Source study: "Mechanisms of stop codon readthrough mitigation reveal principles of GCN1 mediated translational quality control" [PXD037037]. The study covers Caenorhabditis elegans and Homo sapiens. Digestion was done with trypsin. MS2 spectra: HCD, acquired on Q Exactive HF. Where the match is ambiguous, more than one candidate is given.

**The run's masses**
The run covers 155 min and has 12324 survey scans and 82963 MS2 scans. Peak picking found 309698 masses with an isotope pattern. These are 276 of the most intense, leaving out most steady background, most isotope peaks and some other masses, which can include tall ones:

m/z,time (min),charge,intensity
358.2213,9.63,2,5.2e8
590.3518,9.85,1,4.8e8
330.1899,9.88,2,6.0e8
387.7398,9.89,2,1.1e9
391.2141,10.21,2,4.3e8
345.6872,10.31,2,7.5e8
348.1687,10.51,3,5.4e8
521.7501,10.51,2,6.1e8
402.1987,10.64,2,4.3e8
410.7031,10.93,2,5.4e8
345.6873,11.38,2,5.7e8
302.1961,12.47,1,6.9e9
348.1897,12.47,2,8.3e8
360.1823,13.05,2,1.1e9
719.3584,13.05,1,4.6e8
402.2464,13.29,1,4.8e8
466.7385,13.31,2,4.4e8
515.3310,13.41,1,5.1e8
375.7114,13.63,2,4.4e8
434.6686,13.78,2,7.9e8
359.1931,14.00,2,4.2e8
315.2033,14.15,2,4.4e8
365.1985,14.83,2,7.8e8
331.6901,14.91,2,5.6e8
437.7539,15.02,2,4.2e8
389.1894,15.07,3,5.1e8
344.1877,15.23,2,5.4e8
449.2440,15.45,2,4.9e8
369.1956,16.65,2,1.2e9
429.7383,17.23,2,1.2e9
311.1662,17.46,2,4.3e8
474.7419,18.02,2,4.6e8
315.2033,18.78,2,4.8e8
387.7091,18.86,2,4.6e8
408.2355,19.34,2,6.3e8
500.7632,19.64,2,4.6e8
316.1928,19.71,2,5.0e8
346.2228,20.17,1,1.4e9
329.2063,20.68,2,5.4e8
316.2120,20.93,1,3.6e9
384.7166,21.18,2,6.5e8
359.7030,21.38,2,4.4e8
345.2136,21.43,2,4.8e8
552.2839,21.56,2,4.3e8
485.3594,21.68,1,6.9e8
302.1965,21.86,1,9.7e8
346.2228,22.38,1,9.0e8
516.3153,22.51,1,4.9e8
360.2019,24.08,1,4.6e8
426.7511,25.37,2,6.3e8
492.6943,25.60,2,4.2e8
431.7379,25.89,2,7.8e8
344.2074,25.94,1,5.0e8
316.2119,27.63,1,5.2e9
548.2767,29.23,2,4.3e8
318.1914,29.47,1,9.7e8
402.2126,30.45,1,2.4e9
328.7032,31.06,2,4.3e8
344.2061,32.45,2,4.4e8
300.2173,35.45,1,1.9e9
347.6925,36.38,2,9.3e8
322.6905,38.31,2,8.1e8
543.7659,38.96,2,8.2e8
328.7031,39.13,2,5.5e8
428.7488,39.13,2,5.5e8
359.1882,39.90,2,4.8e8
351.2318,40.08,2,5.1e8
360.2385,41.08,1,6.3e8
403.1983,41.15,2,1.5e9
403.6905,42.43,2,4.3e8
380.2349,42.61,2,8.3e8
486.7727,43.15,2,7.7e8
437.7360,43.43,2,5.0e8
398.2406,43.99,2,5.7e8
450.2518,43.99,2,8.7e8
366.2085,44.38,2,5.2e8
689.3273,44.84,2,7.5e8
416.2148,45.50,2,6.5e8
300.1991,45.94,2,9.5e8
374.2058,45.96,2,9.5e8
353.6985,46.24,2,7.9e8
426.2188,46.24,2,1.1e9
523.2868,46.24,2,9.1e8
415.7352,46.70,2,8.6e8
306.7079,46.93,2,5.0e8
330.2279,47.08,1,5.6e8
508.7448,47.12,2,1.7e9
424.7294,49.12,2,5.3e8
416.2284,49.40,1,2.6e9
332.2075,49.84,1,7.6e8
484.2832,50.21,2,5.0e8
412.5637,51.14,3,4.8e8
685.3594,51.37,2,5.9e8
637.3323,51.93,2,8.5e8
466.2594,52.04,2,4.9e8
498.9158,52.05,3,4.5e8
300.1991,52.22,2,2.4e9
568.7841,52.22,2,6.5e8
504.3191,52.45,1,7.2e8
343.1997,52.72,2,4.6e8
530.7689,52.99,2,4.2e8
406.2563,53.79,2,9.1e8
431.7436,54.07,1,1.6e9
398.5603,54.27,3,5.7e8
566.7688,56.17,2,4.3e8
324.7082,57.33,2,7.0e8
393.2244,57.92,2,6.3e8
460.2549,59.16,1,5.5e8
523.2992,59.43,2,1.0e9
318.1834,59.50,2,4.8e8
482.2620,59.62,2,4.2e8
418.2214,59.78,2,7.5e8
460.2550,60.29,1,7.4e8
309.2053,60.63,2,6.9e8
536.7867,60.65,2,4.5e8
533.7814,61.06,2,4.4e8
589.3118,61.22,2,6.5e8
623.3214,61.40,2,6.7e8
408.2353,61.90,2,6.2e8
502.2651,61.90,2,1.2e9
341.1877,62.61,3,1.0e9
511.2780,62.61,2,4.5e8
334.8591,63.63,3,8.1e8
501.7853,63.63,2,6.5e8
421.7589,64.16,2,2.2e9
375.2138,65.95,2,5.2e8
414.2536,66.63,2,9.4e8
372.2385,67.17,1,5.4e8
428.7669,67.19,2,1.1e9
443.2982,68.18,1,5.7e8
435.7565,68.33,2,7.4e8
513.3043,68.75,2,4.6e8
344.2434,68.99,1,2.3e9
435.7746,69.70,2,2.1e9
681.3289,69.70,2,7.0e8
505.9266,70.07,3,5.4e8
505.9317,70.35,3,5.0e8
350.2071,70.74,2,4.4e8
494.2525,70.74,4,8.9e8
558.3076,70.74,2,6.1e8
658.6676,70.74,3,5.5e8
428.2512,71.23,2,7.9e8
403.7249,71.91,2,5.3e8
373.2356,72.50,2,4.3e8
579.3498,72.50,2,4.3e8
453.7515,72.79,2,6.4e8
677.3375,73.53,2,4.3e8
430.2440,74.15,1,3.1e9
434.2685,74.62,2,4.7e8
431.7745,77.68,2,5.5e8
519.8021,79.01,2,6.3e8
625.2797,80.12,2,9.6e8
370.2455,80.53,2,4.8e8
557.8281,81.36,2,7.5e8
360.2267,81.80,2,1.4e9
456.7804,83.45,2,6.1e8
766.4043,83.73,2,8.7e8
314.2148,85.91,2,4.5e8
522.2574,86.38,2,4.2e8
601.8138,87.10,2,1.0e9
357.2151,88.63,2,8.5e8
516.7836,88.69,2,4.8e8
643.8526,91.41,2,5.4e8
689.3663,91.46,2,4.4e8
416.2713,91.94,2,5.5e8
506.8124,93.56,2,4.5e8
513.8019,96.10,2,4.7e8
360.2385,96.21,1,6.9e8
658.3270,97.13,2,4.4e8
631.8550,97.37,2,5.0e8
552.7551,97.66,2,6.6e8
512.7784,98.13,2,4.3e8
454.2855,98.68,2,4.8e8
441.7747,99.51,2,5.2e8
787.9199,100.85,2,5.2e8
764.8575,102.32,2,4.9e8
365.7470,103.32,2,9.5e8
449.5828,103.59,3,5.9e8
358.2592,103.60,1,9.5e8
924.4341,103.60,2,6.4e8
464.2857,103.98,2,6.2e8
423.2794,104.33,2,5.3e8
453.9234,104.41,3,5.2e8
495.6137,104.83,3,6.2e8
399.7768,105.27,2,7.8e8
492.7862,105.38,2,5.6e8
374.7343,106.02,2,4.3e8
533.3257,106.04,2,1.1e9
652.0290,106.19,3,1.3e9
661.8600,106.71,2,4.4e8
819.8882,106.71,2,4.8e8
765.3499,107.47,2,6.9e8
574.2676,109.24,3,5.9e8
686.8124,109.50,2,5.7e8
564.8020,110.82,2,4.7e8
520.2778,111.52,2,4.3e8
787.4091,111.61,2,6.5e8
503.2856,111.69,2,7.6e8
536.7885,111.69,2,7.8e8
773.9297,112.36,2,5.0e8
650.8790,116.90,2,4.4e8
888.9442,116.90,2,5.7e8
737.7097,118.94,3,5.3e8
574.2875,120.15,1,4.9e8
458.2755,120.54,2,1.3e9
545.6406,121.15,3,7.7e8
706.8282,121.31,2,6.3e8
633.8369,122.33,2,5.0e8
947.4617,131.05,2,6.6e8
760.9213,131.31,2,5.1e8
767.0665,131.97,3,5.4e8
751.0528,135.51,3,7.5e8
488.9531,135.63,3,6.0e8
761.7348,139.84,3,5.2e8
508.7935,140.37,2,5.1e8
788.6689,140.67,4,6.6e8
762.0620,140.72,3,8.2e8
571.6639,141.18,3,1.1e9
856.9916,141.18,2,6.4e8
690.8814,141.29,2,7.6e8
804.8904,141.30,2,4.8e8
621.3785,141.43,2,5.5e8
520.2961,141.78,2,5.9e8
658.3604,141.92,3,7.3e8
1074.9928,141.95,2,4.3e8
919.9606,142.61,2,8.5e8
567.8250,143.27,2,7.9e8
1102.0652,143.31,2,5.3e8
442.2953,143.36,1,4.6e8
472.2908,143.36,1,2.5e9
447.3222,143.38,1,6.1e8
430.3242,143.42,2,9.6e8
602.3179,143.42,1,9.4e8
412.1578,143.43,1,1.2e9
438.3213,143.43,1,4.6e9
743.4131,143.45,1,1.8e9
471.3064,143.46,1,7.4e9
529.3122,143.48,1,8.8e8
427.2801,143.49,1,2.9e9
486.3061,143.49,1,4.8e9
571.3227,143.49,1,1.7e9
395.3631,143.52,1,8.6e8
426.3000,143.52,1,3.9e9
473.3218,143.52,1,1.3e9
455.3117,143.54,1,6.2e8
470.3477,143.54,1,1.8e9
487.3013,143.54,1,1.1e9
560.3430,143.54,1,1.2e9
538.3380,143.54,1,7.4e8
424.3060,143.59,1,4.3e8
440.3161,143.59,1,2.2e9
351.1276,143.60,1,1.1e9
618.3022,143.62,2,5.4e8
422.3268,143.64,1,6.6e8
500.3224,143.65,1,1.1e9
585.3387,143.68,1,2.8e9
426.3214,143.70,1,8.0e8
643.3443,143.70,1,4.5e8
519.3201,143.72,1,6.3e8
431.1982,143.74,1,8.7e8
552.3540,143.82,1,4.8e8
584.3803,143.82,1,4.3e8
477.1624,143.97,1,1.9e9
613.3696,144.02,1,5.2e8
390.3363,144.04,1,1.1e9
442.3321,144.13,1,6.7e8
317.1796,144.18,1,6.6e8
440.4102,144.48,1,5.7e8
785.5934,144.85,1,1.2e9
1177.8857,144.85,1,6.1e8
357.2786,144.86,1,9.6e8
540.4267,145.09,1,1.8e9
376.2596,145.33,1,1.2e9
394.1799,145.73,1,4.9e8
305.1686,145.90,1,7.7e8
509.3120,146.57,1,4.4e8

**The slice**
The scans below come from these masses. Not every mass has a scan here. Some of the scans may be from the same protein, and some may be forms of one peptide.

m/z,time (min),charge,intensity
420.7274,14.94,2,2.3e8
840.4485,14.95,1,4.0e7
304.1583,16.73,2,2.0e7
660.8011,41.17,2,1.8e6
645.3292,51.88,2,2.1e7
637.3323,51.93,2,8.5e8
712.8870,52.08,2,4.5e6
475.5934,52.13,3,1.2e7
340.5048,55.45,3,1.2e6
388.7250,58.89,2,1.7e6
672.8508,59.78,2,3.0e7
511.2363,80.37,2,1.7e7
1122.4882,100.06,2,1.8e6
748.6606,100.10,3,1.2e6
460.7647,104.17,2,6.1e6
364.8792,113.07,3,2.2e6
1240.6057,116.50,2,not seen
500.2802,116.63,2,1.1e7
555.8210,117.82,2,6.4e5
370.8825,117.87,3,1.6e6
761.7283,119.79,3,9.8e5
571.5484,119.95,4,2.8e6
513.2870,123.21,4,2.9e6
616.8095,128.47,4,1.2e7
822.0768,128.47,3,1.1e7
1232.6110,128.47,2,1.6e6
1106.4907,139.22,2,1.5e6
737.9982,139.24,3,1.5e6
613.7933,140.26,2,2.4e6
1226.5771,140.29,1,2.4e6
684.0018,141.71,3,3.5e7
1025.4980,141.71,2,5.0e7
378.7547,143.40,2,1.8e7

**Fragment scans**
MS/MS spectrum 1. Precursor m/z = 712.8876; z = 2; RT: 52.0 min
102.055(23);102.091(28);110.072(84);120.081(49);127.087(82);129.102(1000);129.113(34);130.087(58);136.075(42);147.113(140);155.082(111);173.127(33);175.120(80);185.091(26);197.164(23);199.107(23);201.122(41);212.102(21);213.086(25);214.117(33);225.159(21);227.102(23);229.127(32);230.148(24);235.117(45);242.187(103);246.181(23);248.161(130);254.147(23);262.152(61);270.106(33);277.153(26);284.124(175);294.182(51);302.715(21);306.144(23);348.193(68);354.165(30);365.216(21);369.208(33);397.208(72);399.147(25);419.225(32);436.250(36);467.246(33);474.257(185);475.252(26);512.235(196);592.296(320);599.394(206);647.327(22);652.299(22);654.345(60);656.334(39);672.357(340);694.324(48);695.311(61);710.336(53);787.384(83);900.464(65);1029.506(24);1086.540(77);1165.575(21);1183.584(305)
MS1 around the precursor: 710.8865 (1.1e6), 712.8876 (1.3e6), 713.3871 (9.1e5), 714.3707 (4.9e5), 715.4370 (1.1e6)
Match: LKPGEIDPTPETK
Chance of being right: 99%
Source protein: Cell division cycle 5-like protein (cdc-5l, G5EFC4)
Peak identities:
- y_1, 147.11
- y_2, 248.16
- y_4, 474.26
- y_6, 672.36
- y_7, 787.38
- y_8, 900.46
- y_9, 1029.51
- y_10, 1086.54
- y_11, 1183.58
- y_11++, 592.30
- b_2, 242.19
- y_1-H2O, 129.10
- y_1-NH3, 130.09
- y_2-H2O, 230.15
- y_6-H2O, 654.35
- y_11-H2O, 1165.58
- b_2-NH3, 225.16
- int(PGE), 284.12
- int(PGEI), 397.21
- int(PGEID), 512.24
- immonium E, 102.06

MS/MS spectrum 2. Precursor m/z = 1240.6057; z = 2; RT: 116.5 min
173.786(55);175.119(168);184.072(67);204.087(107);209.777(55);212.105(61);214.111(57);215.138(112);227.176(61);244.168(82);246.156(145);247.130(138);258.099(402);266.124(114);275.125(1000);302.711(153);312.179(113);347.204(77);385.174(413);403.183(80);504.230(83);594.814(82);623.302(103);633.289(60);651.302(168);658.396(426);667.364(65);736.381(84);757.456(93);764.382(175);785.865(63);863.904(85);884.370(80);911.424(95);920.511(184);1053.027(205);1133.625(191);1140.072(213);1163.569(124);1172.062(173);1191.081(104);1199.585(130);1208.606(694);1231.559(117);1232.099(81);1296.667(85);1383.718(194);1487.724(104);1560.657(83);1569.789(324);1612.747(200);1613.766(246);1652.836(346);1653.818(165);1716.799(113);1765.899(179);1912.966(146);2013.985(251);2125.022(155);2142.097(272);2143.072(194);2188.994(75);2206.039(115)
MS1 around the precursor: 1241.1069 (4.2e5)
Match: HHQTFIM[Oxidation]GESYGGVYVPTLTAR
Chance of being right: 99%
Source protein: Serine carboxypeptidase ctsa-1.1 (ctsa-1.1, P52717)
Peak identities:
- y_1, 175.12
- y_2, 246.16
- y_3, 347.20
- y_6, 658.40
- y_7, 757.46
- y_8, 920.51
- y_11, 1133.63
- y_13, 1383.72
- y_15, 1569.79
- y_16, 1716.80
- y_21++, 1172.06
- b_2, 275.13
- b_3, 403.18
- b_4, 504.23
- b_5, 651.30
- b_6, 764.38
- b_7, 911.42
- y_17-CH4SO, 1765.90
- y_18-CH4SO, 1912.97
- y_21-CH4SO++, 1140.07
- y_21-NH3++, 1163.57
- b_3-H2O, 385.17
- b_5-H2O, 633.29
- a_2, 247.13
- a_5, 623.30
- precursor-CH4SO++, 1208.61
- precursor-NH3++, 1232.10
- int(TL), 215.14
- int(HQ), 266.12

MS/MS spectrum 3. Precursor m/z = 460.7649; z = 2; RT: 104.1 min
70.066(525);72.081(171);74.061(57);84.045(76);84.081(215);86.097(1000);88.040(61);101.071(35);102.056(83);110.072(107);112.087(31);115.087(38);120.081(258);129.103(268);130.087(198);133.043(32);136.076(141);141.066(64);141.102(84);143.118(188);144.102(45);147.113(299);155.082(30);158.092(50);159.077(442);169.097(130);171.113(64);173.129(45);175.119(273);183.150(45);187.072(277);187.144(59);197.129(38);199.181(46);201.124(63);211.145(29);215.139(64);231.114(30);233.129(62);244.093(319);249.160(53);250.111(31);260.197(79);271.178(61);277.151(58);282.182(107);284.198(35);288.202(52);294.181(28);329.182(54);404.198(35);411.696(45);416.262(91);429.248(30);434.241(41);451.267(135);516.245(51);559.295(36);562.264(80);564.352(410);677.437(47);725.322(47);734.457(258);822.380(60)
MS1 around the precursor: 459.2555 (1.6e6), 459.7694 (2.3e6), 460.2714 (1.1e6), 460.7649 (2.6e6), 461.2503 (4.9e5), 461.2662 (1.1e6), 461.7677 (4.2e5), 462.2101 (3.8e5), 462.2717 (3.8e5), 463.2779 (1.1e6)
Match: DAGILYLR
Chance of being right: 99%
Source protein: Plectin/eS10 N-terminal domain-containing protein (rps-10, O01869)
Peak identities:
- y_1, 175.12
- y_2, 288.20
- y_3, 451.27
- y_4, 564.35
- y_5, 677.44
- y_6, 734.46
- b_2, 187.07
- b_3, 244.09
- y_1-NH3, 158.09
- y_2-NH3, 271.18
- y_3-NH3, 434.24
- a_1, 88.04
- a_2, 159.08
- int(GI-CO), 143.12
- int(GI), 171.11
- int(GIL), 284.20
- immonium L/I, 86.10
- immonium R-NH3, 112.09
- immonium Y, 136.08

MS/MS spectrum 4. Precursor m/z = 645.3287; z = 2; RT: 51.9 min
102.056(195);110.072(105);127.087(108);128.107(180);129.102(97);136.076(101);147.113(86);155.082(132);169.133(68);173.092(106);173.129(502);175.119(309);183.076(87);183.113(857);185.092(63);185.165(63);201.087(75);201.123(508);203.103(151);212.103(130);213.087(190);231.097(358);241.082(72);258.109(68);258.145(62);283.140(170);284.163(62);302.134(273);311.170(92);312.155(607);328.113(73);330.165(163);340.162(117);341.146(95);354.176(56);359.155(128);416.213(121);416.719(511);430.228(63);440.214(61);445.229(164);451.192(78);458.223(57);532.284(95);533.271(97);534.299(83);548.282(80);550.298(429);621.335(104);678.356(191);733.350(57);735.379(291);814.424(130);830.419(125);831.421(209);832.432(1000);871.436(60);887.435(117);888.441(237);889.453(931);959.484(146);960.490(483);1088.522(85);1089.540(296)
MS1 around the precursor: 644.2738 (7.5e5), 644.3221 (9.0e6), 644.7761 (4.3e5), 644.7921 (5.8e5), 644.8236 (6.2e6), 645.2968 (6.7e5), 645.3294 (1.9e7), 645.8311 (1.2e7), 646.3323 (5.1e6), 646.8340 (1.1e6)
Match: VTEAGPGGAP[Oxidation]VYR
Chance of being right: 60%
Source protein: Plectin/eS10 N-terminal domain-containing protein (rps-10, O01869), if the peptide is right
Peak identities:
- y_1, 175.12
- y_4, 550.30
- y_5, 621.34
- y_6, 678.36
- y_7, 735.38
- y_8, 832.43
- y_8++, 416.72
- y_9, 889.45
- y_9++, 445.23
- y_10, 960.49
- y_11, 1089.54
- b_2, 201.12
- b_3, 330.17
- b_5, 458.22
- y_4-H2O, 532.28
- y_4-NH3, 533.27
- b_2-H2O, 183.11
- b_3-H2O, 312.16
- b_5-H2O, 440.21
- a_2, 173.13
- a_5, 430.23
- int(GP-CO), 127.09
- int(GP), 155.08
- int(EA-CO), 173.09
- int(EA-H2O), 183.08
- int(AP[Oxidation]), 185.09
- int(EA), 201.09
- int(TE-CO), 203.10
- int(GPG), 212.10
- int(TE-H2O), 213.09
- int(TE), 231.10
- int(EAG), 258.11
- int(AGPG), 283.14
- int(AP[Oxidation]V), 284.16
- int(TEA), 302.13
- int(TEAG), 359.16
- immonium E, 102.06
- immonium Y, 136.08

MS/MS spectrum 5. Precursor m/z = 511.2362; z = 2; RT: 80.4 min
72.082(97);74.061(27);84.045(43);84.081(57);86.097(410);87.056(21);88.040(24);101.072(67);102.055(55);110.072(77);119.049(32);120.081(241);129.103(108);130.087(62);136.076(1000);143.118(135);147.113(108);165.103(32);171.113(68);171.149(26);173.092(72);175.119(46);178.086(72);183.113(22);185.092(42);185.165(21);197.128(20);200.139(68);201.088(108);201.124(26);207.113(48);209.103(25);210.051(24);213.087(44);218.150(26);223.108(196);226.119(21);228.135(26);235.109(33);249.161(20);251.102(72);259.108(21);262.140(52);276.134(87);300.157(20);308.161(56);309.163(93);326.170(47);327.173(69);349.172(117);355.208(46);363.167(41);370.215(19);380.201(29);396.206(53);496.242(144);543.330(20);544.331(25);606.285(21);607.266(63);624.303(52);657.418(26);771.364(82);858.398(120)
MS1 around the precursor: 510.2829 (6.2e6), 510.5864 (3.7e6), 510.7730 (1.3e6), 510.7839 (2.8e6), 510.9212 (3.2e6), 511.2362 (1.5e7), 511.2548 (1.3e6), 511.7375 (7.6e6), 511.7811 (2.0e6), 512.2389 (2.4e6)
Match: YSFQFSDK
Chance of being right: 99%
Source protein: Protein lifeguard 1-like (xbx-6, Q8MQ55)
Peak identities:
- y_1, 147.11
- y_2, 262.14
- y_3, 349.17
- y_4, 496.24
- y_5, 624.30
- y_6, 771.36
- y_7, 858.40
- b_2, 251.10
- y_1-H2O, 129.10
- y_1-NH3, 130.09
- y_5-H2O, 606.29
- y_5-NH3, 607.27
- a_2, 223.11
- int(SF-CO), 207.11
- int(SF), 235.11
- int(FQ), 276.13
- int(SFQ), 363.17
- immonium Q-NH3, 84.05
- immonium K-NH3, 84.08
- immonium D, 88.04
- immonium Q, 101.07
- immonium F, 120.08
- immonium Y, 136.08

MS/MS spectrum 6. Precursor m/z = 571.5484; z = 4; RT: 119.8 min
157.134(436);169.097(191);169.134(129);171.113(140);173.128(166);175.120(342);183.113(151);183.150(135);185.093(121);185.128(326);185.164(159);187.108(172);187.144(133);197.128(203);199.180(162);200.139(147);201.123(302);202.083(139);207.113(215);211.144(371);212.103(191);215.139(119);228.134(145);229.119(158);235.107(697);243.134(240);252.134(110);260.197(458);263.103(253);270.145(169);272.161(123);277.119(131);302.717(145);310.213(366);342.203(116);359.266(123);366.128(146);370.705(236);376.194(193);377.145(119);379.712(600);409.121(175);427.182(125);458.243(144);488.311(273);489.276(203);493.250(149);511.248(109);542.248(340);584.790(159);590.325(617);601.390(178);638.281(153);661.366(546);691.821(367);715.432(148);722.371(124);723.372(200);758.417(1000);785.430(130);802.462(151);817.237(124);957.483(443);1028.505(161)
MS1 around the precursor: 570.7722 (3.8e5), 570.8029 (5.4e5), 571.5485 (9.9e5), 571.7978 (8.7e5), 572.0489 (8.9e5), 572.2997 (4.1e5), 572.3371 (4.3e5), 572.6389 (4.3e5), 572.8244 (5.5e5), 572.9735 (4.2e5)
Match: DFNAK[Carboxymethyl]THPNIEGVSNLEVIK
Chance of being right: 65%
Source protein: Plectin/eS10 N-terminal domain-containing protein (rps-10, O01869), if the peptide is right
Peak identities:
- y_2, 260.20
- y_3, 359.27
- y_4, 488.31
- y_5, 601.39
- y_6, 715.43
- y_7, 802.46
- y_19+++, 723.37
- b_2, 263.10
- b_3, 377.15
- b_9++, 542.25
- b_12++, 691.82
- y_7-NH3, 785.43
- a_2, 235.11
- int(LEV), 342.20
- int(PNIEG), 511.25

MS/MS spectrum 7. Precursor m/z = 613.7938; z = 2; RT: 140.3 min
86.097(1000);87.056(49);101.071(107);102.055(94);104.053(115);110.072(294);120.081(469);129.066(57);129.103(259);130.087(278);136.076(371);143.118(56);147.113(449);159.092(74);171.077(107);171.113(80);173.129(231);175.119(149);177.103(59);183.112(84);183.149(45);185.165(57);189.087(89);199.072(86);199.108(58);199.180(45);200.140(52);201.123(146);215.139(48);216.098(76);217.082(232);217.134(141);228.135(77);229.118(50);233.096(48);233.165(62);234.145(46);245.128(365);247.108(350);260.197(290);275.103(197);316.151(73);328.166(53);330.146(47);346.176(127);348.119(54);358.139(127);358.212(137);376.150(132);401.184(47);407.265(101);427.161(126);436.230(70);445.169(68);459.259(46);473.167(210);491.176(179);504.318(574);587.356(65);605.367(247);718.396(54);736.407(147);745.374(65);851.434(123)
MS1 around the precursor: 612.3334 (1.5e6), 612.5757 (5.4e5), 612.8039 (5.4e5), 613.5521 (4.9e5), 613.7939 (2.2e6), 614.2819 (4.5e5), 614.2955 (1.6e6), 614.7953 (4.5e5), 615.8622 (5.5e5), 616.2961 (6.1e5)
Match: [Gln->pyro-Glu]-QYTDMTPFIK
Chance of being right: 99%
Source protein: Serine carboxypeptidase ctsa-1.1 (ctsa-1.1, P52717)
Peak identities:
- y_1, 147.11
- y_2, 260.20
- y_3, 407.27
- y_4, 504.32
- y_5, 605.37
- y_6, 736.41
- y_7, 851.43
- b_2, 275.10
- b_3, 376.15
- b_4, 491.18
- y_1-H2O, 129.10
- y_1-NH3, 130.09
- y_5-H2O, 587.36
- y_6-H2O, 718.40
- b_3-H2O, 358.14
- b_4-H2O, 473.17
- a_2, 247.11
- int(TP-CO), 171.11
- int(TD-CO), 189.09
- int(TD-H2O), 199.07
- int(TP), 199.11
- int(TD), 217.08
- int(PF-CO), 217.13
- int(MT), 233.10
- int(PF), 245.13
- int(TPF-H2O), 328.17
- int(MTP), 330.15
- int(TPF), 346.18
- int(PFI), 358.21
- int(TPFI), 459.26
- immonium L/I, 86.10
- immonium Q, 101.07
- immonium M, 104.05
- immonium F, 120.08
- immonium Y, 136.08

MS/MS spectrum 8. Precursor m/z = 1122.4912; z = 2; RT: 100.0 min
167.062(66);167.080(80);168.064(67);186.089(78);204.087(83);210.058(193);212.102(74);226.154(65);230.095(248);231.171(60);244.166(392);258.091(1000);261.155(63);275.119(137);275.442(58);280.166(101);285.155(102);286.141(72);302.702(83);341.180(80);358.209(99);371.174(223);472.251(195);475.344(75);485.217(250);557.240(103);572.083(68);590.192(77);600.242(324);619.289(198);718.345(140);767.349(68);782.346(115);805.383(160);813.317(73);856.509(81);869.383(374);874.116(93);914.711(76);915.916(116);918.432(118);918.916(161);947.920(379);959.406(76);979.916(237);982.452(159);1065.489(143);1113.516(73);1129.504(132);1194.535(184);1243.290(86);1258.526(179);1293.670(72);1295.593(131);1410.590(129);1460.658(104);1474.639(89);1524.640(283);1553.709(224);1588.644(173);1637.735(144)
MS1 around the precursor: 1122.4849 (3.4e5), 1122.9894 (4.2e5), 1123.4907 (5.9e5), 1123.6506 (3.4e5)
Match: ADVPC[Carbamidomethyl]LNDTEM[Oxidation]LSYM[Oxidation]NNPK
Chance of being right: 99%
Source protein: Serine carboxypeptidase ctsa-1.1 (ctsa-1.1, P52717)
Peak identities:
- y_2, 244.17
- y_3, 358.21
- y_4, 472.25
- y_5, 619.29
- y_6, 782.35
- y_7, 869.38
- y_8, 982.45
- y_9, 1129.50
- y_10, 1258.53
- y_12, 1474.64
- y_13, 1588.64
- y_16++, 979.92
- b_3, 286.14
- y_2-H2O, 226.15
- y_3-NH3, 341.18
- y_7-CH4SO, 805.38
- y_11-CH4SO, 1295.59
- y_16-CH4SO++, 947.92
- int(PC[Carbamidomethyl]L), 371.17
- int(PC[Carbamidomethyl]LN), 485.22
- int(PC[Carbamidomethyl]LND), 600.24

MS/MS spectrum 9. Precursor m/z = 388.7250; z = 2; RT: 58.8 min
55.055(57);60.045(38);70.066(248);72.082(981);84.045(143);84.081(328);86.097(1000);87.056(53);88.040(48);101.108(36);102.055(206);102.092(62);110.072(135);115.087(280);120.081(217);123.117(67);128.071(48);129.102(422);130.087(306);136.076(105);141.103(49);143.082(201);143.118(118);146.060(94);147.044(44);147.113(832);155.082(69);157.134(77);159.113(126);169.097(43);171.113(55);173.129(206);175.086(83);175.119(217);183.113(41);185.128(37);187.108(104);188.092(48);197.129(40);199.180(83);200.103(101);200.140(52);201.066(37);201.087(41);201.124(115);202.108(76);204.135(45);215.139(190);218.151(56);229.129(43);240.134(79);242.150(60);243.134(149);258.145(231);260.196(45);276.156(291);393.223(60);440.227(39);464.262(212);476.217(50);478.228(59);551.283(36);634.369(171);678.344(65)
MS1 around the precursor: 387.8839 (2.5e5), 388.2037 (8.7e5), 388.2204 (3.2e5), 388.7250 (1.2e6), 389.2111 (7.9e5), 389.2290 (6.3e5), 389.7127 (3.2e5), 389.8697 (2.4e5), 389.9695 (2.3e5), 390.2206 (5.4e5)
Match: AAGLAFAR
Chance of being right: 98%
Source protein: Cell division cycle 5-like protein (cdc-5l, G5EFC4)
Peak identities:
- y_1, 175.12
- y_3, 393.22
- y_4, 464.26
- y_6, 634.37
- b_2, 143.08
- b_3, 200.10
- y_2-NH3, 229.13
- a_2, 115.09
- int(AGL), 242.15
- immonium L/I, 86.10
- immonium F, 120.08

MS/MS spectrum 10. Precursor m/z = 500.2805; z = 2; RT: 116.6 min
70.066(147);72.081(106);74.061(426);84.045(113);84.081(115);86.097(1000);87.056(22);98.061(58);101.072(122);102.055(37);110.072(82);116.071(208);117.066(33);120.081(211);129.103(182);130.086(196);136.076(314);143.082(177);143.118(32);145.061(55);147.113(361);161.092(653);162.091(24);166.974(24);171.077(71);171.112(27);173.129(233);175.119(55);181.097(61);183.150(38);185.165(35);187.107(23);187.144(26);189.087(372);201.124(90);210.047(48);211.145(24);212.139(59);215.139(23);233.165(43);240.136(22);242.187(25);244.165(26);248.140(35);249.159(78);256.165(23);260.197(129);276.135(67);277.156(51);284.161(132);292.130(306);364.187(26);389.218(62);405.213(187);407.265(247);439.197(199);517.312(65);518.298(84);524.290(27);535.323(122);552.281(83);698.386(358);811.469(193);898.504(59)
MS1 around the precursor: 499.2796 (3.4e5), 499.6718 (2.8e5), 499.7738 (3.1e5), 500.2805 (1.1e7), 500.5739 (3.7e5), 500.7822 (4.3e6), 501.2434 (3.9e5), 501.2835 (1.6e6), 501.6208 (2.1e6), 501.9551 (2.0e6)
Match: TSLYQFLK
Chance of being right: 99%
Source protein: Serine carboxypeptidase ctsa-1.1 (ctsa-1.1, P52717)
Peak identities:
- y_1, 147.11
- y_2, 260.20
- y_3, 407.27
- y_4, 535.32
- y_5, 698.39
- y_6, 811.47
- y_7, 898.50
- b_2, 189.09
- y_1-H2O, 129.10
- y_1-NH3, 130.09
- y_2-H2O, 242.19
- y_4-H2O, 517.31
- y_4-NH3, 518.30
- b_2-H2O, 171.08
- b_3-H2O, 284.16
- a_1, 74.06
- a_2, 161.09
- int(SL-CO), 173.13
- int(SL), 201.12
- int(QF-CO), 248.14
- int(LY-CO), 249.16
- int(QF), 276.14
- int(LY), 277.16
- int(YQ), 292.13
- int(SLY), 364.19
- int(QFL), 389.22
- int(LYQ), 405.21
- int(YQF), 439.20
- int(LYQF), 552.28
- immonium Q-NH3, 84.05
- immonium K-NH3, 84.08
- immonium L/I, 86.10
- immonium Q, 101.07
- immonium F, 120.08
- immonium Y, 136.08

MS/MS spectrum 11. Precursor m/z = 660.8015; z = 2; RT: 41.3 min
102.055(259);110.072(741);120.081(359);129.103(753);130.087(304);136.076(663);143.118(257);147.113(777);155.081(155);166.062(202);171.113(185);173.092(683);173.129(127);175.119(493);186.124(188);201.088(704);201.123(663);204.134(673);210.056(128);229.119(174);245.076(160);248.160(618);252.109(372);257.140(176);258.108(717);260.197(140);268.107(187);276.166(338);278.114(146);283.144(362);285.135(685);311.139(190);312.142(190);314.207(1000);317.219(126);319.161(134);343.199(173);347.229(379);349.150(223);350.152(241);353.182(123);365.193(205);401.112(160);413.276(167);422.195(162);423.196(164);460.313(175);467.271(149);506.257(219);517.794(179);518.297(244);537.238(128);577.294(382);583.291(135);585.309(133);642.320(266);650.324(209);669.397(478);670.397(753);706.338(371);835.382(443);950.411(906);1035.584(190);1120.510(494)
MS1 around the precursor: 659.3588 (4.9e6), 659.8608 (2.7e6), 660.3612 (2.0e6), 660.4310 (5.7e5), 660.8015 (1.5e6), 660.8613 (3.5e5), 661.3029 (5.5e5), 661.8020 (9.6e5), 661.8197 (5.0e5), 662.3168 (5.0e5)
Match: AEGLDEEATETR
Chance of being right: 99%
Source protein: Cell division cycle 5-like protein (cdc-5l, G5EFC4)
Peak identities:
- y_1, 175.12
- y_2, 276.17
- y_4, 506.26
- y_5, 577.29
- y_6, 706.34
- y_7, 835.38
- y_8, 950.41
- y_10, 1120.51
- b_2, 201.09
- b_3, 258.11
- b_4-H2O, 353.18
- a_2, 173.09
- immonium E, 102.06

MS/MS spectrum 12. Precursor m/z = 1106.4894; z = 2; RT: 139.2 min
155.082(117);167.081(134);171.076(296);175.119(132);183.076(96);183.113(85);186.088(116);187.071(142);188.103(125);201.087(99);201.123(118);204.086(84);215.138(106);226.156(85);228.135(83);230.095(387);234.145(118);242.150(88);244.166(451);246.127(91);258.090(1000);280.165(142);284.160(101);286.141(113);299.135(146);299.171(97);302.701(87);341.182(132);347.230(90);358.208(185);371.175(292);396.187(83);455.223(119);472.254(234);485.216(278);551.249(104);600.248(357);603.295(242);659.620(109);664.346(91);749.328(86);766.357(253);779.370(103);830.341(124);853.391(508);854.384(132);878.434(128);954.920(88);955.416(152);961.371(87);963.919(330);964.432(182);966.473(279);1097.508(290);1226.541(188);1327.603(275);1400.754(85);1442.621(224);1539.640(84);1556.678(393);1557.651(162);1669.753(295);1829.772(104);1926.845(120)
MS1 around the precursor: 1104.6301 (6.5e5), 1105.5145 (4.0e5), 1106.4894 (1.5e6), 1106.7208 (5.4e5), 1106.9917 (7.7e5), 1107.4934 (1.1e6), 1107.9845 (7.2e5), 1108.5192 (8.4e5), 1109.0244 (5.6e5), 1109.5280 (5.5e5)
Against scan 8, this peptide measures about 32.00 Da lighter. Recurring here: that scan's b_3, y_2, y_3 and y_4. Moved by the same mass, divided by the ion's charge: scan 8's y_9 to 1097.51, y_10 to 1226.54, y_12 to 1442.62, y_16++ to 963.92.
Match: ADVPC[Carbamidomethyl]LNDTEMLSYMNNPK
Chance of being right: 99%
Source protein: Serine carboxypeptidase ctsa-1.1 (ctsa-1.1, P52717)
Peak identities:
- y_2, 244.17
- y_3, 358.21
- y_4, 472.25
- y_5, 603.30
- y_6, 766.36
- y_7, 853.39
- y_8, 966.47
- y_9, 1097.51
- y_10, 1226.54
- y_11, 1327.60
- y_12, 1442.62
- y_13, 1556.68
- y_14, 1669.75
- y_15, 1829.77
- y_16, 1926.85
- y_16++, 963.92
- b_2, 187.07
- b_3, 286.14
- y_2-H2O, 226.16
- y_3-NH3, 341.18
- y_4-NH3, 455.22
- y_6-NH3, 749.33
- y_13-NH3, 1539.64
- y_16-H2O++, 954.92
- y_16-NH3++, 955.42
- int(LS-H2O), 183.11
- int(LS), 201.12
- int(LN), 228.14
- int(PC[Carbamidomethyl]-CO), 230.10
- int(PC[Carbamidomethyl]), 258.09
- int(PC[Carbamidomethyl]L), 371.18
- int(PC[Carbamidomethyl]LN), 485.22
- int(PC[Carbamidomethyl]LND), 600.25

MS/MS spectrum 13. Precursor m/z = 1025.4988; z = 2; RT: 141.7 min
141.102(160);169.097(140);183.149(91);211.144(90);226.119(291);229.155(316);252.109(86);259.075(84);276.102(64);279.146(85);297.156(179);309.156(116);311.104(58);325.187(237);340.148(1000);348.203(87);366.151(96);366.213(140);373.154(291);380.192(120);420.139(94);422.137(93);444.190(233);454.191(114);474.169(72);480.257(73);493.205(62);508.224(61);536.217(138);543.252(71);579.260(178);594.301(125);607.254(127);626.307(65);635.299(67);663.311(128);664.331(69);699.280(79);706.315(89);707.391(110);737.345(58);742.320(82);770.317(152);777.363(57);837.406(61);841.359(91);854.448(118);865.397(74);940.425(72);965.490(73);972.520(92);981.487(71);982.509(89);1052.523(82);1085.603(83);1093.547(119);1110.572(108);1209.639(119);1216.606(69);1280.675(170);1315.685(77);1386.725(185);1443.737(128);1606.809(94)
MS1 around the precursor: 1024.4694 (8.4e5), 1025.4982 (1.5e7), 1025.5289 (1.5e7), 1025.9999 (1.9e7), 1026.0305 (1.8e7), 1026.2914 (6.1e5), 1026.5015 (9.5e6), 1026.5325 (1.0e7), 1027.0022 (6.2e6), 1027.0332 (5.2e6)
Match: APQM[Oxidation]YYAVQQFLNNHPL
Chance of being right: 99%
Source protein: Serine carboxypeptidase ctsa-1.1 (ctsa-1.1, P52717)
Peak identities:
- y_2, 229.16
- y_3, 366.21
- y_4, 480.26
- y_5, 594.30
- y_6, 707.39
- y_7, 854.45
- y_8, 982.51
- y_9, 1110.57
- y_10, 1209.64
- y_11, 1280.68
- y_12, 1443.74
- y_13, 1606.81
- b_2, 169.10
- b_3, 297.16
- b_4, 444.19
- b_5, 607.25
- b_6, 770.32
- b_7, 841.36
- b_8, 940.43
- y_2-H2O, 211.14
- y_3-H2O, 348.20
- y_8-NH3, 965.49
- y_9-NH3, 1093.55
- b_3-H2O, 279.15
- b_4-CH4SO, 380.19
- b_5-CH4SO, 543.25
- b_6-CH4SO, 706.32
- b_7-CH4SO, 777.36
- a_2, 141.10
- a_5, 579.26
- a_6, 742.32
- int(NNH), 366.15
- int(PQM[Oxidation]), 373.15
- int(M[Oxidation]YY), 474.17
- int(PQM[Oxidation]Y), 536.22
- int(PQM[Oxidation]YY), 699.28

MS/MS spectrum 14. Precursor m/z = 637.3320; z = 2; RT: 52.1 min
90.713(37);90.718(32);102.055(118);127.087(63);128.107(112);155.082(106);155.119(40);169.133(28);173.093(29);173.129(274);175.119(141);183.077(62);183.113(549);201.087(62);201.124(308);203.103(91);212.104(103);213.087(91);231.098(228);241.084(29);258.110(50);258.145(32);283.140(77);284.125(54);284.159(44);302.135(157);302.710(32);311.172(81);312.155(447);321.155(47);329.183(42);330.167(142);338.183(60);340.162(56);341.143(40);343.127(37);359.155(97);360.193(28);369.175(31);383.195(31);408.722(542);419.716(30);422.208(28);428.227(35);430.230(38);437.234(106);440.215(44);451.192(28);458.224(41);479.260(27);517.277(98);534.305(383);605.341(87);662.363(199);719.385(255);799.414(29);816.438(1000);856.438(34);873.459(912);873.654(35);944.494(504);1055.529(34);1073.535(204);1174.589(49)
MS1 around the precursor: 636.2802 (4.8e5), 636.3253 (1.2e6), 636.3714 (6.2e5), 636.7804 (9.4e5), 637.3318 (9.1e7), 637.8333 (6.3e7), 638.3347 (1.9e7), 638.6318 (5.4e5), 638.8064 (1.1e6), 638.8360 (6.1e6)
Match: VTEAGPGGAPVYR
Chance of being right: 99%
Source protein: Plectin/eS10 N-terminal domain-containing protein (rps-10, O01869)
Peak identities:
- y_1, 175.12
- y_2, 338.18
- y_4, 534.31
- y_5, 605.34
- y_6, 662.36
- y_7, 719.39
- y_7++, 360.19
- y_8, 816.44
- y_8++, 408.72
- y_9, 873.46
- y_9++, 437.23
- y_10, 944.49
- y_11, 1073.54
- y_12, 1174.59
- b_2, 201.12
- b_3, 330.17
- b_5, 458.22
- y_2-NH3, 321.16
- y_4-NH3, 517.28
- y_8-NH3, 799.41
- y_9-NH3, 856.44
- y_11-H2O, 1055.53
- b_2-H2O, 183.11
- b_3-H2O, 312.16
- b_4-H2O, 383.20
- b_5-H2O, 440.22
- a_2, 173.13
- a_5, 430.23
- int(GP-CO), 127.09
- int(GP), 155.08
- int(EA-CO), 173.09
- int(EA-H2O), 183.08
- int(EA), 201.09
- int(TE-CO), 203.10
- int(GPG), 212.10
- int(TE-H2O), 213.09
- int(TE), 231.10
- int(EAG), 258.11
- int(AGPG), 283.14
- int(TEA-H2O), 284.13
- int(TEA), 302.14
- int(TEAG), 359.16
- int(PGGAPV), 479.26
- immonium E, 102.06

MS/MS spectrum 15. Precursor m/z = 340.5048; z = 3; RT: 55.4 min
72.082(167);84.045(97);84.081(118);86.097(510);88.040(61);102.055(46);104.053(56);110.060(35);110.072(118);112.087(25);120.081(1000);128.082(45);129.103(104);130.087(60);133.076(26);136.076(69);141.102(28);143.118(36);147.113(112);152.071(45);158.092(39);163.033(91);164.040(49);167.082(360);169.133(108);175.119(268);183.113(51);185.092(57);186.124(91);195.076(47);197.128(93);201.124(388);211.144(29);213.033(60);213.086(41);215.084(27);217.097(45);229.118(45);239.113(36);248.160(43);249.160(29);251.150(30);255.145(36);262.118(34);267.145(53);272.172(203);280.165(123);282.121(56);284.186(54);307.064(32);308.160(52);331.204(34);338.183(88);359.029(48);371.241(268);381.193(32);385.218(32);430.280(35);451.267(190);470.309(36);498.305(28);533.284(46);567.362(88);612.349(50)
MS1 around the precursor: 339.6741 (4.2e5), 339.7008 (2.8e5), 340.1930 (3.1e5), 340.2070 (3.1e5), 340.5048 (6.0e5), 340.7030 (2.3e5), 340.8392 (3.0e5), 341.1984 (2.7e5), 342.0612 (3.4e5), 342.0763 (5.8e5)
Match: EMFNLHTK
Chance of being right: 95%
Source protein: Palmitoyltransferase (dhhc-1, O62144)
Peak identities:
- y_1, 147.11
- y_2, 248.16
- y_3, 385.22
- y_4, 498.31
- y_5, 612.35
- y_1-H2O, 129.10
- y_1-NH3, 130.09
- a_1, 102.06
- immonium E-H2O, 84.05
- immonium K-NH3, 84.08
- immonium L/I, 86.10
- immonium M, 104.05
- immonium H, 110.07
- immonium F, 120.08

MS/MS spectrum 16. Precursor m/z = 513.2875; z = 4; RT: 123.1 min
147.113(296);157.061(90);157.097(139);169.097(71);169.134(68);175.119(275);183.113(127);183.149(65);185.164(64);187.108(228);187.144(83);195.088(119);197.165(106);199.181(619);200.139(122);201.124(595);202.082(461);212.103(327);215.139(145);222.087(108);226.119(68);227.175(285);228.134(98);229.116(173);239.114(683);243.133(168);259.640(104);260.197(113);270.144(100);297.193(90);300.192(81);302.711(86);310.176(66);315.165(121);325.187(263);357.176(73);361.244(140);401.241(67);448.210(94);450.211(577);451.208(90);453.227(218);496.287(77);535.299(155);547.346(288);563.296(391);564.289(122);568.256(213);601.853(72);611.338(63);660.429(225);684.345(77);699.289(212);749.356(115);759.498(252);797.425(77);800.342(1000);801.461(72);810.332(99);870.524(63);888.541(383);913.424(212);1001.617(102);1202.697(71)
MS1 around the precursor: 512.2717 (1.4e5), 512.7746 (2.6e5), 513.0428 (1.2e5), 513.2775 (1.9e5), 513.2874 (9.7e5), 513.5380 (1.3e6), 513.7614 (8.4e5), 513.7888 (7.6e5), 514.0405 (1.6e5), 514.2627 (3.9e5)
Match: THPNIEGVSNLEVIK[Carboxymethyl]TLK
Chance of being right: 75%
Source protein: Plectin/eS10 N-terminal domain-containing protein (rps-10, O01869), if the peptide is right
Peak identities:
- y_1, 147.11
- y_2, 260.20
- y_3, 361.24
- y_4, 547.35
- y_5, 660.43
- y_6, 759.50
- y_7, 888.54
- y_8, 1001.62
- y_10, 1202.70
- y_10++, 601.85
- b_2, 239.11
- b_4, 450.21
- b_5, 563.30
- b_7, 749.36
- y_7-H2O, 870.52
- a_5, 535.30
- int(SNL), 315.17
- int(PNI), 325.19
- int(NIE), 357.18
- int(IK[Carboxymethyl]T), 401.24

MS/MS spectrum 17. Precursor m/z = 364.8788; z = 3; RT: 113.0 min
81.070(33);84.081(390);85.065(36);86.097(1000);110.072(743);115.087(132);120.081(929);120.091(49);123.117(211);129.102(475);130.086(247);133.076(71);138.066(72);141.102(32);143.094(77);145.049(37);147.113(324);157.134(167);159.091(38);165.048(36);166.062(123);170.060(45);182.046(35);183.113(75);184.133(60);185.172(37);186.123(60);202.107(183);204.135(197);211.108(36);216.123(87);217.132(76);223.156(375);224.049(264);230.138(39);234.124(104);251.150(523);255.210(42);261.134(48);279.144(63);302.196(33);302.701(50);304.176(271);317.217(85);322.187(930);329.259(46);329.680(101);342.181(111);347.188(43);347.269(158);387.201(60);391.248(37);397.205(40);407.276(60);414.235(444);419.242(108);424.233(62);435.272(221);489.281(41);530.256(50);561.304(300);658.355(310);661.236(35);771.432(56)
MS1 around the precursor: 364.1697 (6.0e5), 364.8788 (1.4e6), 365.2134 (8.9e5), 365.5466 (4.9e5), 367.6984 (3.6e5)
Match: AIHIPFN[Ammonia-loss]LGK
Chance of being right: 75%
Source protein: Serine carboxypeptidase ctsa-1.1 (ctsa-1.1, P52717), if the peptide is right
Peak identities:
- y_1, 147.11
- y_2, 204.14
- y_3, 317.22
- y_4, 414.24
- y_5, 561.30
- y_6, 658.36
- y_6++, 329.68
- y_7, 771.43
- b_3, 322.19
- b_4, 435.27
- y_1-H2O, 129.10
- y_1-NH3, 130.09
- y_2-H2O, 186.12
- y_4-NH3, 397.21
- b_3-H2O, 304.18
- a_2, 157.13
- a_4, 407.28
- int(N[Ammonia-loss]L-CO), 183.11
- int(N[Ammonia-loss]L), 211.11
- int(IH-CO), 223.16
- int(IH), 251.15
- immonium K-NH3, 84.08
- immonium L/I, 86.10
- immonium H, 110.07
- immonium F, 120.08

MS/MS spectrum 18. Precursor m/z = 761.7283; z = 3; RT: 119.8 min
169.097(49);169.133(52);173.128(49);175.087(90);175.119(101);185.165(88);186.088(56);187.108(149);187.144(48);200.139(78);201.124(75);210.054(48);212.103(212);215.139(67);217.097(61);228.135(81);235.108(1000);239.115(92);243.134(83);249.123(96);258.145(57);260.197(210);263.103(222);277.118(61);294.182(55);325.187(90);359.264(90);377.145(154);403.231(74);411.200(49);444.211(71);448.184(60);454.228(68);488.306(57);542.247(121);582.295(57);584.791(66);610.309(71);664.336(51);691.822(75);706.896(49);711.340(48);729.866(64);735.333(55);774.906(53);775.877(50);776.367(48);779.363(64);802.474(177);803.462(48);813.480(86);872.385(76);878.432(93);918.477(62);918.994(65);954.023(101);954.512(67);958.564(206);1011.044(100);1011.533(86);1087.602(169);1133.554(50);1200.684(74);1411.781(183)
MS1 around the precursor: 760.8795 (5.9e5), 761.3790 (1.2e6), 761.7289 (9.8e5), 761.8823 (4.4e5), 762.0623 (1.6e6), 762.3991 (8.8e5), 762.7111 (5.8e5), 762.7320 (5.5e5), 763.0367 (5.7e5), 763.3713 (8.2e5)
Match: DFNAK[Carboxymethyl]THPNIEGVSNLEVIK
Chance of being right: 75%
Source protein: Plectin/eS10 N-terminal domain-containing protein (rps-10, O01869), if the peptide is right
Peak identities:
- y_2, 260.20
- y_3, 359.26
- y_4, 488.31
- y_7, 802.47
- y_9, 958.56
- y_10, 1087.60
- y_11, 1200.68
- y_13, 1411.78
- y_17++, 954.02
- y_18++, 1011.04
- b_2, 263.10
- b_3, 377.15
- b_4, 448.18
- b_6, 735.33
- b_7, 872.39
- b_9++, 542.25
- b_12++, 691.82
- a_2, 235.11
- int(VS-H2O), 169.10
- int(NA), 186.09
- int(VS), 187.11
- int(NI-CO), 200.14
- int(PN), 212.10
- int(IE-CO), 215.14
- int(NI), 228.14
- int(TH), 239.12
- int(IE), 243.13
- int(AK[Carboxymethyl]), 258.15
- int(PNI), 325.19
- int(SNLE), 444.21
- int(PNIE), 454.23

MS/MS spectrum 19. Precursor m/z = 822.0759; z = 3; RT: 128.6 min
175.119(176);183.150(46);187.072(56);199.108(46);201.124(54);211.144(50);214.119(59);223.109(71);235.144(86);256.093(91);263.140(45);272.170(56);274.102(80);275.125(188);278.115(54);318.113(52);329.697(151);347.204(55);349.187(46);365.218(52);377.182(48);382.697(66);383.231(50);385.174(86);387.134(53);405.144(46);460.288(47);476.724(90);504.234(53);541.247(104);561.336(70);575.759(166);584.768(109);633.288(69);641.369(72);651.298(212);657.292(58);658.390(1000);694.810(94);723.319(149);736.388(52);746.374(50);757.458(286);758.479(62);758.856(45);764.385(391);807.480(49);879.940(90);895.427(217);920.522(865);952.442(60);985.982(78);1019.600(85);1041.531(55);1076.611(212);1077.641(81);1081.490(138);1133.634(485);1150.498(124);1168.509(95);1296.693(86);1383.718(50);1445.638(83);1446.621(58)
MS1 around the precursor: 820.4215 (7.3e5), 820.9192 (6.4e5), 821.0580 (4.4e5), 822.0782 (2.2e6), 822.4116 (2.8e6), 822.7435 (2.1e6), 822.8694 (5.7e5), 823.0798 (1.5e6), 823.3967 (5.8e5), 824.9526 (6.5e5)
Relative to scan 2, this peptide measures about 15.99 Da lighter. The peaks in common include scan 2's b_6, y_1, y_3, y_6, y_7, y_8, y_11 and y_13. Shifted by that mass: that scan's b_7 to 895.43.
Match: HHQTFIMGESYGGVYVPTLTAR
Chance of being right: 99%
Source protein: Serine carboxypeptidase ctsa-1.1 (ctsa-1.1, P52717)
Peak identities:
- y_1, 175.12
- y_3, 347.20
- y_4, 460.29
- y_5, 561.34
- y_6, 658.39
- y_6++, 329.70
- y_7, 757.46
- y_8, 920.52
- y_9, 1019.60
- y_10, 1076.61
- y_11, 1133.63
- y_12, 1296.69
- y_13, 1383.72
- b_2, 275.13
- b_4, 504.23
- b_5, 651.30
- b_6, 764.39
- b_6++, 382.70
- b_7, 895.43
- b_8, 952.44
- b_8++, 476.72
- b_9, 1081.49
- b_9++, 541.25
- b_10, 1168.51
- b_10++, 584.77
- b_12++, 694.81
- b_13, 1445.64
- b_13++, 723.32
- y_5-H2O++, 272.17
- y_6-NH3, 641.37
- b_3-H2O, 385.17
- b_5-H2O, 633.29
- b_6-H2O, 746.37
- b_10-H2O++, 575.76
- b_11-H2O++, 657.29
- a_6, 736.39
- int(GE), 187.07
- int(PT), 199.11
- int(GGV), 214.12
- int(VY-CO), 235.14
- int(GES-H2O), 256.09
- int(VY), 263.14
- int(GES), 274.10
- int(YGG), 278.12
- int(MGE), 318.11
- int(QTF), 377.18
- int(MGES), 405.14

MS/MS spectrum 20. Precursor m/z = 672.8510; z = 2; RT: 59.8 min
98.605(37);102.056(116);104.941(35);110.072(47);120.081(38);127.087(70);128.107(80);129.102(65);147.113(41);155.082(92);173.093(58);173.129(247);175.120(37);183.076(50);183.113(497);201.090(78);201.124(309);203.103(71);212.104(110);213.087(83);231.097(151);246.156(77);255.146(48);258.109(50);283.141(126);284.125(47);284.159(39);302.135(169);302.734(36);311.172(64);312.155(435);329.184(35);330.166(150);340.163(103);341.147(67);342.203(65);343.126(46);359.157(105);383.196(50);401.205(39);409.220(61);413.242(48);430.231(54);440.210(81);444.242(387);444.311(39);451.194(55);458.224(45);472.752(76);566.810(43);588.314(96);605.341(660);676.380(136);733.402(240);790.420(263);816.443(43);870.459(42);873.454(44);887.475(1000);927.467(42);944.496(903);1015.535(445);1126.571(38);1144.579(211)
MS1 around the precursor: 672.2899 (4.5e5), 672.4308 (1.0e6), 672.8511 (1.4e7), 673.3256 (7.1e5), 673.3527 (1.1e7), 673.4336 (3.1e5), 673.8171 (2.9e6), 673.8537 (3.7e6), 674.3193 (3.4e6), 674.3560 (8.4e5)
Compared with scan 14, the neutral mass is about 71.04 Da heavier. The peaks in common include scan 14's b_2, b_3 and b_5. Shifted by that mass: that scan's y_1 to 246.16 (y_2 here), y_2 to 409.22 (y_3 here), y_4 to 605.34 (y_5 here), y_5 to 676.38 (y_6 here), y_6 to 733.40 (y_7 here).
Match: VTEAGPGGAPVYRA
Chance of being right: 99%
Source protein: Plectin/eS10 N-terminal domain-containing protein (rps-10, O01869)
Peak identities:
- y_2, 246.16
- y_3, 409.22
- y_5, 605.34
- y_6, 676.38
- y_7, 733.40
- y_8, 790.42
- y_9, 887.48
- y_9++, 444.24
- y_10, 944.50
- y_10++, 472.75
- y_11, 1015.54
- y_12, 1144.58
- b_2, 201.12
- b_3, 330.17
- b_4, 401.21
- b_5, 458.22
- y_5-NH3, 588.31
- y_10-NH3, 927.47
- y_12-H2O, 1126.57
- b_2-H2O, 183.11
- b_3-H2O, 312.16
- b_4-H2O, 383.20
- b_5-H2O, 440.21
- a_2, 173.13
- a_5, 430.23
- int(GP-CO), 127.09
- int(GP), 155.08
- int(TE-CO), 203.10
- int(GPG), 212.10
- int(TE-H2O), 213.09
- int(TE), 231.10
- int(EAG), 258.11
- int(AGPG), 283.14
- int(TEA-H2O), 284.13
- int(TEA), 302.14
- int(TEAG), 359.16
- immonium E, 102.06

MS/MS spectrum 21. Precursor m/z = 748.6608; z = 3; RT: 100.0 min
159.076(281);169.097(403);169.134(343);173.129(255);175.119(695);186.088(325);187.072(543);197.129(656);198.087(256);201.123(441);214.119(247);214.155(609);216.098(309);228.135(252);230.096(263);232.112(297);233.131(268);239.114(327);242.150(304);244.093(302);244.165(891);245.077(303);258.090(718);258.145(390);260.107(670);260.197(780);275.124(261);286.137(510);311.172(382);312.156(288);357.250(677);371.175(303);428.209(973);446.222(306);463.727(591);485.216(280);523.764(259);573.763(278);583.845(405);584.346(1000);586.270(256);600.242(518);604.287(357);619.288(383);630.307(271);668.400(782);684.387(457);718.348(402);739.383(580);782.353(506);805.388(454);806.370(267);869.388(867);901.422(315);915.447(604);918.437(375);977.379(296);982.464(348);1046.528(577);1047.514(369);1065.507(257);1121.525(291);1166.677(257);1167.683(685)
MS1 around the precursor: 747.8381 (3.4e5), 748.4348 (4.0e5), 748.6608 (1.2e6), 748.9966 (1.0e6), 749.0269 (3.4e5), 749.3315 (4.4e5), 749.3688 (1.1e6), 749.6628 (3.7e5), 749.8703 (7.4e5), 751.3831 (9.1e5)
The same neutral mass as scan 8, at another charge and at about the same time. The peaks in common include scan 8's b_3, y_2, y_5, y_6, y_7 and y_8.
Match: ADVPC[Carbamidomethyl]LNDTEM[Oxidation]LSYM[Oxidation]NNPK
Chance of being right: 90%
Source protein: Serine carboxypeptidase ctsa-1.1 (ctsa-1.1, P52717)
Peak identities:
- y_2, 244.17
- y_5, 619.29
- y_6, 782.35
- y_7, 869.39
- y_8, 982.46
- b_2, 187.07
- b_3, 286.14
- y_6-CH4SO, 718.35
- y_7-CH4SO, 805.39
- y_9-CH4SO, 1065.51
- a_2, 159.08
- a_3, 258.15

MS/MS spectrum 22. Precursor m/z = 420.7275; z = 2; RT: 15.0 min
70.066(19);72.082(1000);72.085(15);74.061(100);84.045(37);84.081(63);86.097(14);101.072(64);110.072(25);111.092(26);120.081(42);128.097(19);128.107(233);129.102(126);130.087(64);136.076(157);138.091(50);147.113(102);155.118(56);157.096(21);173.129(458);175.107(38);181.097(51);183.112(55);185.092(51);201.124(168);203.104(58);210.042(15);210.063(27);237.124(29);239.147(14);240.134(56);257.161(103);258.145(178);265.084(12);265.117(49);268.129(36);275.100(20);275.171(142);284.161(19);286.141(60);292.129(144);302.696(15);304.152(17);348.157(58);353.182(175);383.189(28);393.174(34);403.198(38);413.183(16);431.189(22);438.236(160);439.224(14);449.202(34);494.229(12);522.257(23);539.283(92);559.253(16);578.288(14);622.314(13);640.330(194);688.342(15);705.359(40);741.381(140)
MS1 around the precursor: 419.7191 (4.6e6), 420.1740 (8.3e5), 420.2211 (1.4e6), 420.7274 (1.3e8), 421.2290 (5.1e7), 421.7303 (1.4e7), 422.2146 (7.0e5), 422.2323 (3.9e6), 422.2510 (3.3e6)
Match: VTTTYQK
Chance of being right: 99%
Source protein: Serine carboxypeptidase ctsa-1.1 (ctsa-1.1, P52717)
Peak identities:
- y_1, 147.11
- y_2, 275.17
- y_3, 438.24
- y_4, 539.28
- y_5, 640.33
- y_6, 741.38
- b_2, 201.12
- y_1-H2O, 129.10
- y_1-NH3, 130.09
- y_2-H2O, 257.16
- y_2-NH3, 258.15
- y_4-NH3, 522.26
- y_5-H2O, 622.31
- b_2-H2O, 183.11
- b_3-H2O, 284.16
- a_2, 173.13
- int(TT-CO), 175.11
- int(TT-H2O), 185.09
- int(TT), 203.10
- int(TY-CO), 237.12
- int(TY), 265.12
- int(TTT-H2O), 286.14
- int(YQ), 292.13
- int(TTT), 304.15
- immonium V, 72.08
- immonium T, 74.06
- immonium Q-NH3, 84.05
- immonium K-NH3, 84.08
- immonium Q, 101.07
- immonium Y, 136.08

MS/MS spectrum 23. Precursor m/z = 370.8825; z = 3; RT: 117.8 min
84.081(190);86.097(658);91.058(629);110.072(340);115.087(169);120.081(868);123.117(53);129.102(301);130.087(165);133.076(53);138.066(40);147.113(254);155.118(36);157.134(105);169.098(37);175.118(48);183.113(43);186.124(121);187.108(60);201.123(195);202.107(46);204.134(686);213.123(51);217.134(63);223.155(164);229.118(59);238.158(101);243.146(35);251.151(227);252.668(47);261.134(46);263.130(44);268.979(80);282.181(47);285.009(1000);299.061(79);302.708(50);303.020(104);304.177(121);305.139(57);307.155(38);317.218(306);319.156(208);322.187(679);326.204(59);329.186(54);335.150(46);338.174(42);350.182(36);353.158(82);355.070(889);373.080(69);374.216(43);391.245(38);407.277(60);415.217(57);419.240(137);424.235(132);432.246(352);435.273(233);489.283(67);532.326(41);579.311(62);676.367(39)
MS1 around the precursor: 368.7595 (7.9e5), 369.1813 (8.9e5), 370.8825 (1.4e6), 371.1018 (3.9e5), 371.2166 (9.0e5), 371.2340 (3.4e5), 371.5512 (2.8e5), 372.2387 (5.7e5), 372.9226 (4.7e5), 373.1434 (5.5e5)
Match: AIHIPFN[Deamidated]LGK
Chance of being right: 99%
Source protein: Serine carboxypeptidase ctsa-1.1 (ctsa-1.1, P52717)
Peak identities:
- y_1, 147.11
- y_2, 204.13
- y_3, 317.22
- y_4, 432.25
- y_5, 579.31
- y_6, 676.37
- b_3, 322.19
- b_4, 435.27
- b_5, 532.33
- y_1-H2O, 129.10
- y_1-NH3, 130.09
- y_2-H2O, 186.12
- y_2-NH3, 187.11
- y_4-NH3, 415.22
- b_3-H2O, 304.18
- a_2, 157.13
- a_4, 407.28
- int(N[Deamidated]L-CO), 201.12
- int(IH-CO), 223.16
- int(N[Deamidated]L), 229.12
- int(IH), 251.15
- immonium K-NH3, 84.08
- immonium L/I, 86.10
- immonium H, 110.07
- immonium F, 120.08

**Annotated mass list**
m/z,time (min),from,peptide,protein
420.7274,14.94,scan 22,VTTTYQK,ctsa-1.1
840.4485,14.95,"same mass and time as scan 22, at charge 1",VTTTYQK,ctsa-1.1
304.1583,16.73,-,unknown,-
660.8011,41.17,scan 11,AEGLDEEATETR,cdc-5l
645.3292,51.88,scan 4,VTEAGPGGAP[Oxidation]VYR (uncertain),"rps-10, if the peptide is right"
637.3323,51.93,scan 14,VTEAGPGGAPVYR,rps-10
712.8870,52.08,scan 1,LKPGEIDPTPETK,cdc-5l
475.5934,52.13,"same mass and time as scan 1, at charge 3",LKPGEIDPTPETK,cdc-5l
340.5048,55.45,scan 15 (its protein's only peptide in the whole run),EMFNLHTK,dhhc-1 (rests on one peptide)
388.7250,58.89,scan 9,AAGLAFAR,cdc-5l
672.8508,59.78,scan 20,VTEAGPGGAPVYRA,rps-10
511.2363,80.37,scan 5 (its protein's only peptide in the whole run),YSFQFSDK,xbx-6 (rests on one peptide)
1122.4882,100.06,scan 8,ADVPC[Carbamidomethyl]LNDTEM[Oxidation]LSYM[Oxidation]NNPK,ctsa-1.1
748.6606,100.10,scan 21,ADVPC[Carbamidomethyl]LNDTEM[Oxidation]LSYM[Oxidation]NNPK,ctsa-1.1
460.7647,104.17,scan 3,DAGILYLR,rps-10
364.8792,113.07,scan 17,AIHIPFN[Ammonia-loss]LGK (uncertain),"ctsa-1.1, if the peptide is right"
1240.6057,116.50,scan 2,HHQTFIM[Oxidation]GESYGGVYVPTLTAR,ctsa-1.1
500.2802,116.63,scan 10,TSLYQFLK,ctsa-1.1
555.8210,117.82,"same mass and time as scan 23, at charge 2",AIHIPFN[Deamidated]LGK,ctsa-1.1
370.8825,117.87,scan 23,AIHIPFN[Deamidated]LGK,ctsa-1.1
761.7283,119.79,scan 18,DFNAK[Carboxymethyl]THPNIEGVSNLEVIK (uncertain),"rps-10, if the peptide is right"
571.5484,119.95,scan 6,DFNAK[Carboxymethyl]THPNIEGVSNLEVIK (uncertain),"rps-10, if the peptide is right"
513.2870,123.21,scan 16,THPNIEGVSNLEVIK[Carboxymethyl]TLK (uncertain),"rps-10, if the peptide is right"
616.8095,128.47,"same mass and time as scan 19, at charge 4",HHQTFIMGESYGGVYVPTLTAR,ctsa-1.1
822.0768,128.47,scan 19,HHQTFIMGESYGGVYVPTLTAR,ctsa-1.1
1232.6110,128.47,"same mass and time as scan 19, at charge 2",HHQTFIMGESYGGVYVPTLTAR,ctsa-1.1
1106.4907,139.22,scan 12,ADVPC[Carbamidomethyl]LNDTEMLSYMNNPK,ctsa-1.1
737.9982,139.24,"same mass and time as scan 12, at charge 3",ADVPC[Carbamidomethyl]LNDTEMLSYMNNPK,ctsa-1.1
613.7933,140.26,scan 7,[Gln->pyro-Glu]-QYTDMTPFIK,ctsa-1.1
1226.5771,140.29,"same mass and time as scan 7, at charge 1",[Gln->pyro-Glu]-QYTDMTPFIK,ctsa-1.1
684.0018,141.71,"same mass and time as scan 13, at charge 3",APQM[Oxidation]YYAVQQFLNNHPL,ctsa-1.1
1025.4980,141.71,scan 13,APQM[Oxidation]YYAVQQFLNNHPL,ctsa-1.1
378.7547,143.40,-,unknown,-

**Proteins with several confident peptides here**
- Scans 1, 9 and 11: 3 peptides of Cell division cycle 5-like protein (cdc-5l, G5EFC4). These scans cover residues 111-122, 124-136 and 194-201 of its 755 residues.
- Scans 2, 7, 8, 10, 12, 13, 19, 21, 22 and 23: 7 peptides of Serine carboxypeptidase ctsa-1.1 (ctsa-1.1, P52717). These scans cover residues 153-174, 304-311, 322-340, 344-353, 361-377 and 453-469 of its 469 residues. Scan 17 may belong here too.
- Scans 3, 14 and 20: 3 peptides of Plectin/eS10 N-terminal domain-containing protein (rps-10, O01869). These scans cover residues 71-78 and 126-139 of its 149 residues. Scans 4, 6, 16 and 18 may belong here too.